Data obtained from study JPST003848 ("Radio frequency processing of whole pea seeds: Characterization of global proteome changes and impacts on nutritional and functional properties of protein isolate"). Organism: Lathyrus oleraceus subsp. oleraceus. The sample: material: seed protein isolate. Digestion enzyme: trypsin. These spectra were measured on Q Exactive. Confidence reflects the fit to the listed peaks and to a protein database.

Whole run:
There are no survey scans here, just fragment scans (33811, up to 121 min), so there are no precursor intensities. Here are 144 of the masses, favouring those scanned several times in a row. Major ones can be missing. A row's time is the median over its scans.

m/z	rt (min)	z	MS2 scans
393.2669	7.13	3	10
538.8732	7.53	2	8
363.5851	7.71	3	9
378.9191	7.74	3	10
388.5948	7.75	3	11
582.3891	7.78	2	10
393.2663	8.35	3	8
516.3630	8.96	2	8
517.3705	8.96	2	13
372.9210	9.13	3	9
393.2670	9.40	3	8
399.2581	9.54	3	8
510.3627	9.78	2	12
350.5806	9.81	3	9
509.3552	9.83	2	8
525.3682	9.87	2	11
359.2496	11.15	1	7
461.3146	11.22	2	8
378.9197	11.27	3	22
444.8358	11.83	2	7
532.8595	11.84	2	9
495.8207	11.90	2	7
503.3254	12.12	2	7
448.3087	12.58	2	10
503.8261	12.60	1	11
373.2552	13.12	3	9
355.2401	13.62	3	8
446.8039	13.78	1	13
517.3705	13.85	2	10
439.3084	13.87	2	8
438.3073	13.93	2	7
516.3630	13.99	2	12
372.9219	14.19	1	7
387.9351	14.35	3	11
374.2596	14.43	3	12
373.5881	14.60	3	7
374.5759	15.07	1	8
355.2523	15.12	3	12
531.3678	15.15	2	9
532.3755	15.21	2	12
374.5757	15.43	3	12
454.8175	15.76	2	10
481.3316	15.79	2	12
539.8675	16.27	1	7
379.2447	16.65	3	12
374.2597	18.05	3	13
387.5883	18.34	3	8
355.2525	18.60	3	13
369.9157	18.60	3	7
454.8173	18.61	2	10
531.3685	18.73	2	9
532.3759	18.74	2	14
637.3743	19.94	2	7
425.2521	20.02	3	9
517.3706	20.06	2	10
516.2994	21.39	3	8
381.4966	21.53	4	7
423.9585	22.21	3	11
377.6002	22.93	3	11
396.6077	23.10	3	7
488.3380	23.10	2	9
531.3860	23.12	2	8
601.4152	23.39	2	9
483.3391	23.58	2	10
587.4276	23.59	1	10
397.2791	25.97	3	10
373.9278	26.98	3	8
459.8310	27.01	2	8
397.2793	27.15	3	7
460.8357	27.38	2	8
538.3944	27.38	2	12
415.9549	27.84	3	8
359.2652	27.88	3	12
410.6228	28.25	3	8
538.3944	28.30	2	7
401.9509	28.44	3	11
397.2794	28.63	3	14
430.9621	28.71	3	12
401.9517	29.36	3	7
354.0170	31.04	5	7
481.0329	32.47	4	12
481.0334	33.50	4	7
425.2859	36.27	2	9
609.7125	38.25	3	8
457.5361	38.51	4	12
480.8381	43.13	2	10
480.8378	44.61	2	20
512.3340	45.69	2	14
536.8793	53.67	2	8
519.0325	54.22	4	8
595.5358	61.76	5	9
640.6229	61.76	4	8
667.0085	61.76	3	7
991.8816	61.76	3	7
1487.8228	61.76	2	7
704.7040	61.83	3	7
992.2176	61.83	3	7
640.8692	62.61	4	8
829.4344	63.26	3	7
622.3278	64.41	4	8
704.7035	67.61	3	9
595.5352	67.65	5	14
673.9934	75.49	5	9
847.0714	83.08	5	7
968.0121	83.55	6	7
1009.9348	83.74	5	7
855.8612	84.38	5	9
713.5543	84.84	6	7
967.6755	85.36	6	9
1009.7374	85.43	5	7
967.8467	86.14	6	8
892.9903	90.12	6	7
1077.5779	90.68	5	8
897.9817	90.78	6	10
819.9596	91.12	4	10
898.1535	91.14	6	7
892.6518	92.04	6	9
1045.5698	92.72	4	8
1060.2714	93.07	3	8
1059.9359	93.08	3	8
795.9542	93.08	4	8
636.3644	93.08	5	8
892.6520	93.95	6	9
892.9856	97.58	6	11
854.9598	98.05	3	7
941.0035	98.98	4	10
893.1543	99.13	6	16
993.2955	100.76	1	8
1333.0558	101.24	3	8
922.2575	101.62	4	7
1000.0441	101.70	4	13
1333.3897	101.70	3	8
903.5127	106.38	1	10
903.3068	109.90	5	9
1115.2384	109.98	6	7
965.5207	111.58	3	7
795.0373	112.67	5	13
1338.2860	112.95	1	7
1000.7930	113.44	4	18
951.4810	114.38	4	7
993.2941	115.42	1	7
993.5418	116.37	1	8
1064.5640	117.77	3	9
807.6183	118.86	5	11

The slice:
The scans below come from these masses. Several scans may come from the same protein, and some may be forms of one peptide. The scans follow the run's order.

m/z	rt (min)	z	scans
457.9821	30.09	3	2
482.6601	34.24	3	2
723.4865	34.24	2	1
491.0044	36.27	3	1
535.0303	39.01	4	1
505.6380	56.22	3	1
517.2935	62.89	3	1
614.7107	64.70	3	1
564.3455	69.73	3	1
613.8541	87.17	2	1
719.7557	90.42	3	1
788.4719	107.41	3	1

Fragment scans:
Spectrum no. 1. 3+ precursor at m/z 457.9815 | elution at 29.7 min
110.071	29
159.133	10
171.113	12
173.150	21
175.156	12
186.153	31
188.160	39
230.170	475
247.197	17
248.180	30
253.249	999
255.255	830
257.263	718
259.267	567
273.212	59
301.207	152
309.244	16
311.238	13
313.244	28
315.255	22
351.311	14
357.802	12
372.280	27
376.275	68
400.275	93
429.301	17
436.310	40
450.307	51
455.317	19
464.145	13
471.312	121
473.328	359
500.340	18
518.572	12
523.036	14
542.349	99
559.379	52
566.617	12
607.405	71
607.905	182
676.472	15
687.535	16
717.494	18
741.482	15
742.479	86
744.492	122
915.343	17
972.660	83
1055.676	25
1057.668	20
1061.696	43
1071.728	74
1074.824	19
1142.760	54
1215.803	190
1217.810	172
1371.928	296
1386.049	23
ID: [+229.1629]-AVAAK[+229.1629]PK[+229.1629]
Conf.: 95%
Other contenders: nothing close
Source protein: RRM domain-containing protein (KIW84_074014, A0A9D4VQF2)
Identified fragments: 376.28 y1 | 473.33 y2 | 972.66 y5 | 1071.73 y6 | 301.21 b1 | 400.28 b2 | 471.31 b3 | 542.35 b4 | 450.31 b5^2+ | 455.32 y2-18 | 273.21 a1 | 372.28 a2 | 1371.93 parent | 230.17 tag ion

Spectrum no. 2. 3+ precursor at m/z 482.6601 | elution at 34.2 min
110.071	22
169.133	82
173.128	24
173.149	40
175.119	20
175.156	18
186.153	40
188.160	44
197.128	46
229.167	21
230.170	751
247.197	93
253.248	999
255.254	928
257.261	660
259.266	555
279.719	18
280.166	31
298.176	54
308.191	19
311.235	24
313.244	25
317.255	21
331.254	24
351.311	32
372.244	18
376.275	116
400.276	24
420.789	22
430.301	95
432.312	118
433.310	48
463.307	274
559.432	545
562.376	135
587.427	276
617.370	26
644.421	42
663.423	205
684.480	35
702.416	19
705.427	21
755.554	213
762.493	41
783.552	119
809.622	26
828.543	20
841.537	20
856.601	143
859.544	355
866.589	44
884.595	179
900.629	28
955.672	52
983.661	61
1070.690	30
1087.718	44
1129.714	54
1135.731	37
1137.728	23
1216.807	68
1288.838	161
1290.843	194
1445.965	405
ID: [+229.1629]-K[+229.1629]PVTVSK[+229.1629]
Conf.: 99%
Other contenders: nothing close
Source protein: RRM domain-containing protein (KIW84_074014, A0A9D4VQF2)
Identified fragments: 376.28 y1 | 463.31 y2 | 562.38 y3 | 663.42 y4 | 762.49 y5 | 859.54 y6 | 587.43 b1 | 684.48 b2 | 783.55 b3 | 884.60 b4 | 983.66 b5 | 1070.69 b6 | 841.54 y6-18 | 866.59 b4-18 | 559.43 a1 | 755.55 a3 | 856.60 a4 | 955.67 a5 | 1445.97 parent | 280.17 int. PVT-18 | 298.18 int. PVT | 230.17 tag ion

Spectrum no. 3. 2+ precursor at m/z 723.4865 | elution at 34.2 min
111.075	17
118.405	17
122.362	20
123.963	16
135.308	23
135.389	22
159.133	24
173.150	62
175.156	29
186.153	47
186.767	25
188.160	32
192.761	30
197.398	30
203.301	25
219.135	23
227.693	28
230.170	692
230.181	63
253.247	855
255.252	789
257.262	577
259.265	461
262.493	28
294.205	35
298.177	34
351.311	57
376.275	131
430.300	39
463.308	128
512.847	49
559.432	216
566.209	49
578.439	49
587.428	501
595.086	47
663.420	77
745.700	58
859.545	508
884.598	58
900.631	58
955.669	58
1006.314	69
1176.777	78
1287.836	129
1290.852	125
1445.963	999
Same neutral mass as scan 2, in a different charge state and at about the same time. Shared peaks include scan 2's b1, b4, y1, y2, y4 and y6.
ID: [+229.1629]-K[+229.1629]PVTVSK[+229.1629]
Conf.: 95%
Other contenders: nothing close
Source protein: RRM domain-containing protein (KIW84_074014, A0A9D4VQF2)
Identified fragments: 376.28 y1 | 463.31 y2 | 663.42 y4 | 859.55 y6 | 587.43 b1 | 884.60 b4 | 559.43 a1 | 1445.96 parent | 298.18 int. PVT | 230.17 tag ion

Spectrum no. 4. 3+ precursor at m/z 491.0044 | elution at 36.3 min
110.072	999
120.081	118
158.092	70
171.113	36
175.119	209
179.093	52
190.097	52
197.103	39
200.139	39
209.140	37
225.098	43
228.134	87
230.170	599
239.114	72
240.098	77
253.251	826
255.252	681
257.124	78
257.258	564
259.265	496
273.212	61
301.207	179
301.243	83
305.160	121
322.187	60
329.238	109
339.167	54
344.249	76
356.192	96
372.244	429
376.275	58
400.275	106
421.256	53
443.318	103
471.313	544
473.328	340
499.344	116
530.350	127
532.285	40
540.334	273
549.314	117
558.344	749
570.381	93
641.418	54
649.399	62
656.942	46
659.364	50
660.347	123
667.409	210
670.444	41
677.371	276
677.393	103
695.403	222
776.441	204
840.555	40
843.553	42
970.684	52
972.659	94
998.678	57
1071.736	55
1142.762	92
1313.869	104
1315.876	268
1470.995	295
Compared with scan 1, this peptide measures about 99.07 Da heavier. The peaks in common include scan 1's y1, y2, y5 and y6. Shifted by that mass: that scan's b1 to 400.28 (b2 here), b2 to 499.34 (b3 here), b3 to 570.38 (b4 here), b4 to 641.42 (b5 here).
ID: [+229.1629]-VAVAAK[+229.1629]PK[+229.1629]
Conf.: 90%
Other contenders: nothing close
Source protein: RRM domain-containing protein (KIW84_074014, A0A9D4VQF2)
Identified fragments: 376.28 y1 | 473.33 y2 | 972.66 y5 | 1071.74 y6 | 1142.76 y7 | 329.24 b1 | 400.28 b2 | 499.34 b3 | 570.38 b4 | 641.42 b5 | 998.68 b6 | 301.24 a1 | 970.68 a6 | 1471.00 parent | 230.17 tag ion
Likely also present: [+229.1629]-AAVSHVQQVFR [z=3] - 175.12 y1 | 322.19 y2 | 372.24 b2 | 421.26 y3 | 471.31 b3 | 549.31 y4 | 558.34 b4 | 677.37 y5 | 695.40 b5 | 776.44 y6

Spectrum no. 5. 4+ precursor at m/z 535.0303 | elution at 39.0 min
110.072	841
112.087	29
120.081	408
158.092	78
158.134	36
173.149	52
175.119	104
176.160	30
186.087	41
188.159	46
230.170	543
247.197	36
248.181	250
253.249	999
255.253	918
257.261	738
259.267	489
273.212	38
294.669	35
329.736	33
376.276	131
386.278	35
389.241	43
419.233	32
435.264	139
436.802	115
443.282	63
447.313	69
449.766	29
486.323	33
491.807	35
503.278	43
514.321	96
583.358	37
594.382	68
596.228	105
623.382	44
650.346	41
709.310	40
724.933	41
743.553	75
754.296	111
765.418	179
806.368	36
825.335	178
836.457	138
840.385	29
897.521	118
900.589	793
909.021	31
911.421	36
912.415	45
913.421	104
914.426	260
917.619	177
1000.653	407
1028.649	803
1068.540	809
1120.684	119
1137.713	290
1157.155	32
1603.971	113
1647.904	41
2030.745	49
ID: [+229.1629]-AK[+229.1629]LEQHFASC[+45.9877]GQASR
Conf.: 90%
Other contenders: nothing close
Source protein: RRM domain-containing protein (KIW84_074014, A0A9D4VQF2)
Identified fragments: 175.12 y1 | 754.30 y7 | 825.34 y8 | 329.74 b2^2+ | 386.28 b3^2+ | 900.59 b4 | 1028.65 b5 | 583.36 b6^2+ | 389.24 b6^3+ | 158.09 y1-17 | 273.21 a1 | 743.55 a3 | 1000.65 a5 | 110.07 immonium H | 112.09 immonium R-17 | 120.08 immonium F | 230.17 tag ion

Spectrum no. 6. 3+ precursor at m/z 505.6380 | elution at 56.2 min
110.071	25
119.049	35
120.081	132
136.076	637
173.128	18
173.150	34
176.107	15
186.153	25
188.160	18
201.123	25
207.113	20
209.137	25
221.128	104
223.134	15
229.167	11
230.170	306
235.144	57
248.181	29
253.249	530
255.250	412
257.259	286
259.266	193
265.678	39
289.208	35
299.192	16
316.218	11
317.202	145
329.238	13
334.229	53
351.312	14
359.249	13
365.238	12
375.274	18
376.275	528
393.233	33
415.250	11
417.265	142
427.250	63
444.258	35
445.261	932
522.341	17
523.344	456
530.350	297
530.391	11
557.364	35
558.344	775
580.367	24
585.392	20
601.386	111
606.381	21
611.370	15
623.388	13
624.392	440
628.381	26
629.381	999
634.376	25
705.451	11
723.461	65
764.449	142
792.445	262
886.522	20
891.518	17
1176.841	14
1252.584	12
ID: [+229.1629]-SQIAYVTFK[+229.1629]
Conf.: 99%
Other contenders: nothing close
Source protein: RRM domain-containing protein (KIW84_024009, A0A9D4YEH8)
Identified fragments: 376.28 y1 | 523.34 y2 | 624.39 y3 | 723.46 y4 | 886.52 y5 | 317.20 b1 | 445.26 b2 | 558.34 b3 | 629.38 b4 | 792.45 b5 | 891.52 b6 | 359.25 y1-17 | 606.38 y3-18 | 705.45 y4-18 | 427.25 b2-18 | 611.37 b4-18 | 289.21 a1 | 417.27 a2 | 530.35 a3 | 601.39 a4 | 764.45 a5 | 173.13 int. VT-28 | 201.12 int. VT | 120.08 immonium F | 136.08 immonium Y | 230.17 tag ion

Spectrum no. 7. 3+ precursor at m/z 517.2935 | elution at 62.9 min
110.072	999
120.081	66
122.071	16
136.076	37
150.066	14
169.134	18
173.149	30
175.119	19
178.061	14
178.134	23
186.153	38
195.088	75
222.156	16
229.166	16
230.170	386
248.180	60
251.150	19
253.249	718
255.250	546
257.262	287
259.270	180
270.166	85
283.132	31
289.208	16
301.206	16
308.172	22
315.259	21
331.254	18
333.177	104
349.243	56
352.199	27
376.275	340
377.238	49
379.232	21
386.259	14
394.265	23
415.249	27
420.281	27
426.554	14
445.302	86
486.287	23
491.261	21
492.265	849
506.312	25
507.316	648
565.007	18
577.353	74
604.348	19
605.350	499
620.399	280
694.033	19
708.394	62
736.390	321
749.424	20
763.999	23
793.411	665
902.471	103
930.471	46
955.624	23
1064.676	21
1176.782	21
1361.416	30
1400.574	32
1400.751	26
ID: [+229.1629]-FDLMGHIMK[+229.1629]
Conf.: 99%
Other contenders: nothing close
Source protein: Pullulanase 1 (KIW84_064685, A0A9D4WD95)
Identified fragments: 376.28 y1 | 507.32 y2 | 620.40 y3 | 379.23 y4^2+ | 377.24 b1 | 492.27 b2 | 605.35 b3 | 736.39 b4 | 793.41 b5 | 930.47 b6 | 349.24 a1 | 577.35 a3 | 708.39 a4 | 902.47 a6 | 195.09 int. GH | 251.15 int. HI | 308.17 int. GHI | 110.07 immonium H | 120.08 immonium F | 230.17 tag ion

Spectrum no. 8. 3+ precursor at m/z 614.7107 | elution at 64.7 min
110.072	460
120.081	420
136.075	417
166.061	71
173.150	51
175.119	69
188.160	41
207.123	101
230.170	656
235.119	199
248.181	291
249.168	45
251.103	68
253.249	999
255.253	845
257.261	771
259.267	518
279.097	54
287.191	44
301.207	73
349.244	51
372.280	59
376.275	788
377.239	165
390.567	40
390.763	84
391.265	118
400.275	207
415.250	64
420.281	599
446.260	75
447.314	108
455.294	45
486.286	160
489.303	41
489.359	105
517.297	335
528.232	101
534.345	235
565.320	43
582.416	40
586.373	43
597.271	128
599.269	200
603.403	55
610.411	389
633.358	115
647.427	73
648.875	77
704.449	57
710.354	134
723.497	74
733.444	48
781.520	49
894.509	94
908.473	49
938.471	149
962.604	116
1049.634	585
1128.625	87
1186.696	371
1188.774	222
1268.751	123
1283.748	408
ID: [+229.1629]-GIPIIGAGAGTGISAK[+229.1629] selected as M+1
Conf.: 99%
Other contenders: nothing close
Source protein: ToMV susceptible protein tm-1(GCR26) (KIW84_042900, A0A9D4XC46)
Identified fragments: 376.28 y1 | 447.31 y2 | 534.35 y3 | 647.43 y4 | 704.45 y5 | 287.19 b1 | 400.28 b2 | 610.41 b4 | 723.50 b5 | 372.28 a2 | 582.42 a4 | 230.17 tag ion

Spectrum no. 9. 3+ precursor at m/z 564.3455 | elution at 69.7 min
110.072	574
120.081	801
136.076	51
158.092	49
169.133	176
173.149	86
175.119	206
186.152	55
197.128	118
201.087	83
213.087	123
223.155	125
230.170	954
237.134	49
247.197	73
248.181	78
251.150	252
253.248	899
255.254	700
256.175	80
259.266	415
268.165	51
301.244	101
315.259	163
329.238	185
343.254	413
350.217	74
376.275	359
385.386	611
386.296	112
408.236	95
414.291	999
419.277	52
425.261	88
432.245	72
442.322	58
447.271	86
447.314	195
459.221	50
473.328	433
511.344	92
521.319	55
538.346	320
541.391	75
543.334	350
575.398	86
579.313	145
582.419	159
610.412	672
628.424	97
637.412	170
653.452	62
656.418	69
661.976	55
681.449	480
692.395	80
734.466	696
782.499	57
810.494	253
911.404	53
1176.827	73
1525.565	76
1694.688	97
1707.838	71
ID: [+229.1629]-LAPVAEFPVLHLR
Conf.: 99%
Other contenders: nothing close
Source protein: DnaJ sub C grv2 (KIW84_041460, A0A9D5APA3)
Identified fragments: 175.12 y1 | 425.26 y3 | 538.35 y4 | 637.41 y5 | 734.47 y6 | 343.25 b1 | 414.29 b2 | 511.34 b3 | 610.41 b4 | 681.45 b5 | 810.49 b6 | 158.09 y1-17 | 408.24 y3-17 | 521.32 y4-17 | 315.26 a1 | 386.30 a2 | 582.42 a4 | 653.45 a5 | 782.50 a6 | 169.13 int. PV-28 | 197.13 int. PV | 201.09 int. AE | 223.16 int. LH-28 | 251.15 int. LH | 268.17 int. APV | 350.22 int. VLH | 447.27 int. PVLH | 110.07 immonium H | 120.08 immonium F | 230.17 tag ion

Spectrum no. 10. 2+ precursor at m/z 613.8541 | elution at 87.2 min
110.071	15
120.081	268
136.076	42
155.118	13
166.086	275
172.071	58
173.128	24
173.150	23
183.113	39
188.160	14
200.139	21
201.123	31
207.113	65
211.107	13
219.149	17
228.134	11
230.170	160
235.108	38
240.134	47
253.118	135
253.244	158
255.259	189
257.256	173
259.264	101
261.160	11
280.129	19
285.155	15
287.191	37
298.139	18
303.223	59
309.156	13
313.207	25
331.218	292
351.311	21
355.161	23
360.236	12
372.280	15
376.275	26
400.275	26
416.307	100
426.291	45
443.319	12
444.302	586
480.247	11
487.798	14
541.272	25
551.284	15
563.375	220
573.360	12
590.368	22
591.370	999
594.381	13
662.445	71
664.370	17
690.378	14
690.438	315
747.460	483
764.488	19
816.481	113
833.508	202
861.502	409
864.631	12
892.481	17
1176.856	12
ID: [+229.1629]-TLFVGNLSF
Conf.: 99%
Other contenders: nothing close
Source protein: RRM domain-containing protein (KIW84_074014, A0A9D4VQF2)
Identified fragments: 166.09 y1 | 253.12 y2 | 480.25 y4 | 331.22 b1 | 444.30 b2 | 591.37 b3 | 690.44 b4 | 747.46 b5 | 861.50 b6 | 235.11 y2-18 | 426.29 b2-18 | 573.36 b3-18 | 303.22 a1 | 416.31 a2 | 563.38 a3 | 662.45 a4 | 833.51 a6 | 172.07 int. GN | 173.13 int. LS-28 | 183.11 int. LS-18 | 200.14 int. NL-28 | 201.12 int. LS | 228.13 int. NL | 261.16 int. LF | 285.16 int. GNL | 120.08 immonium F | 230.17 tag ion

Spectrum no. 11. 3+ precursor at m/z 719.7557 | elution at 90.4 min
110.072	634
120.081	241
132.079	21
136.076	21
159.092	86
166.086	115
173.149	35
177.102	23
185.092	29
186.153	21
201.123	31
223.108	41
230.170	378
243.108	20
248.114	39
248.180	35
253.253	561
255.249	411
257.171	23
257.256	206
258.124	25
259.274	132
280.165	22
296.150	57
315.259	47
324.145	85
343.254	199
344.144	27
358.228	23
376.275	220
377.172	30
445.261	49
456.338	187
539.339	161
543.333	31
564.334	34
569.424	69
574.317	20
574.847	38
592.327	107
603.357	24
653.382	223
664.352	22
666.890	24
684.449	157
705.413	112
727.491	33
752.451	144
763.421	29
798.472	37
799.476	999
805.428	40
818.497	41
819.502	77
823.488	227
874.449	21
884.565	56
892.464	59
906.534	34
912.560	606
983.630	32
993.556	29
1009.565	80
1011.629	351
ID: [+229.1629]-LILDDLVHWAVNYK[+229.1629]
Conf.: 99%
Other contenders: nothing close
Source protein: Pullulanase 1 (KIW84_064685, A0A9D4WD95)
Identified fragments: 376.28 y1 | 539.34 y2 | 653.38 y3 | 752.45 y4 | 823.49 y5 | 1009.57 y6 | 343.25 b1 | 456.34 b2 | 569.42 b3 | 684.45 b4 | 799.48 b5 | 912.56 b6 | 1011.63 b7 | 574.85 b8^2+ | 315.26 a1 | 884.57 a6 | 983.63 a7 | 258.12 int. WA | 296.15 int. HW-28 | 324.15 int. HW | 344.14 int. LDD | 110.07 immonium H | 136.08 immonium Y | 159.09 immonium W | 230.17 tag ion

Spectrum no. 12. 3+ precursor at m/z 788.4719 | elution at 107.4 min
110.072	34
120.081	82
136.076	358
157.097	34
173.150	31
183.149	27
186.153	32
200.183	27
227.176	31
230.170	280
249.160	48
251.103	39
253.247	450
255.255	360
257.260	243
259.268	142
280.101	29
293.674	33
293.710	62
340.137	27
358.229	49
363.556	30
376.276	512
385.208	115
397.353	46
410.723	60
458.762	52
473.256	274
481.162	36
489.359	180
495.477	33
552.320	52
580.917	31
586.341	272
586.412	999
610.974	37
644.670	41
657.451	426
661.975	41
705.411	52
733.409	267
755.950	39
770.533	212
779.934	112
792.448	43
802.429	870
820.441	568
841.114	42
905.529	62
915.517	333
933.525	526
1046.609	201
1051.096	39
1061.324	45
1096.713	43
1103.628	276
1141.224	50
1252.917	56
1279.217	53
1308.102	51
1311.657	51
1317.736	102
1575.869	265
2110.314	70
ID: [+229.1629]-QDLFSLLGVDYIIAPLK[+229.1629]
Conf.: 99%
Other contenders: nothing close
Source protein: transaldolase (KIW84_042157, A0A9D5AMD5)
Identified fragments: 376.28 y1 | 489.36 y2 | 586.41 y3 | 293.71 y3^2+ | 657.45 y4 | 770.53 y5 | 358.23 b1 | 473.26 b2 | 586.34 b3 | 733.41 b4 | 820.44 b5 | 933.53 b6 | 1046.61 b7 | 1103.63 b8 | 1317.74 b10 | 802.43 b5-18 | 915.52 b6-18 | 1575.87 b12-18 | 705.41 a4 | 792.45 a5 | 905.53 a6 | 157.10 int. GV | 227.18 int. LL | 385.21 int. LGVD | 120.08 immonium F | 136.08 immonium Y | 230.17 tag ion

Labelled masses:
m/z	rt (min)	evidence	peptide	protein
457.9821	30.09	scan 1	[+229.1629]-AVAAK[+229.1629]PK[+229.1629]	RRM domain-containing protein (A0A9D4VQF2)
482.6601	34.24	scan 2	[+229.1629]-K[+229.1629]PVTVSK[+229.1629]	RRM domain-containing protein (A0A9D4VQF2)
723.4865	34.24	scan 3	[+229.1629]-K[+229.1629]PVTVSK[+229.1629]	RRM domain-containing protein (A0A9D4VQF2)
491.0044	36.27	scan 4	[+229.1629]-VAVAAK[+229.1629]PK[+229.1629]	RRM domain-containing protein (A0A9D4VQF2)
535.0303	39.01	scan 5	[+229.1629]-AK[+229.1629]LEQHFASC[+45.9877]GQASR	RRM domain-containing protein (A0A9D4VQF2)
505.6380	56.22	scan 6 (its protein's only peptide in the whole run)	[+229.1629]-SQIAYVTFK[+229.1629]	RRM domain-containing protein (A0A9D4YEH8) (rests on one peptide)
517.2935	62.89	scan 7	[+229.1629]-FDLMGHIMK[+229.1629]	Pullulanase 1 (A0A9D4WD95)
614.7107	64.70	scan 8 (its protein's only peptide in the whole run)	[+229.1629]-GIPIIGAGAGTGISAK[+229.1629] selected as M+1	ToMV susceptible protein tm-1(GCR26) (A0A9D4XC46) (rests on one peptide)
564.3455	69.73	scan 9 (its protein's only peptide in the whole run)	[+229.1629]-LAPVAEFPVLHLR	DnaJ sub C grv2 (A0A9D5APA3) (rests on one peptide)
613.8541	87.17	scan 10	[+229.1629]-TLFVGNLSF	RRM domain-containing protein (A0A9D4VQF2)
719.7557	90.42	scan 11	[+229.1629]-LILDDLVHWAVNYK[+229.1629]	Pullulanase 1 (A0A9D4WD95)
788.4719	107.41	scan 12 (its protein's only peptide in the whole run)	[+229.1629]-QDLFSLLGVDYIIAPLK[+229.1629]	transaldolase (A0A9D5AMD5) (rests on one peptide)

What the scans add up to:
- Scans 1, 2, 3, 4, 5 and 10: 5 peptides of RRM domain-containing protein (KIW84_074014, A0A9D4VQF2). These scans cover residues 131-138, 282-288, 356-364 and 469-483 of its 1673 residues.
- Scans 7 and 11: 2 peptides of Pullulanase 1 (KIW84_064685, A0A9D4WD95). These scans cover residues 519-532 and 538-546 of its 952 residues.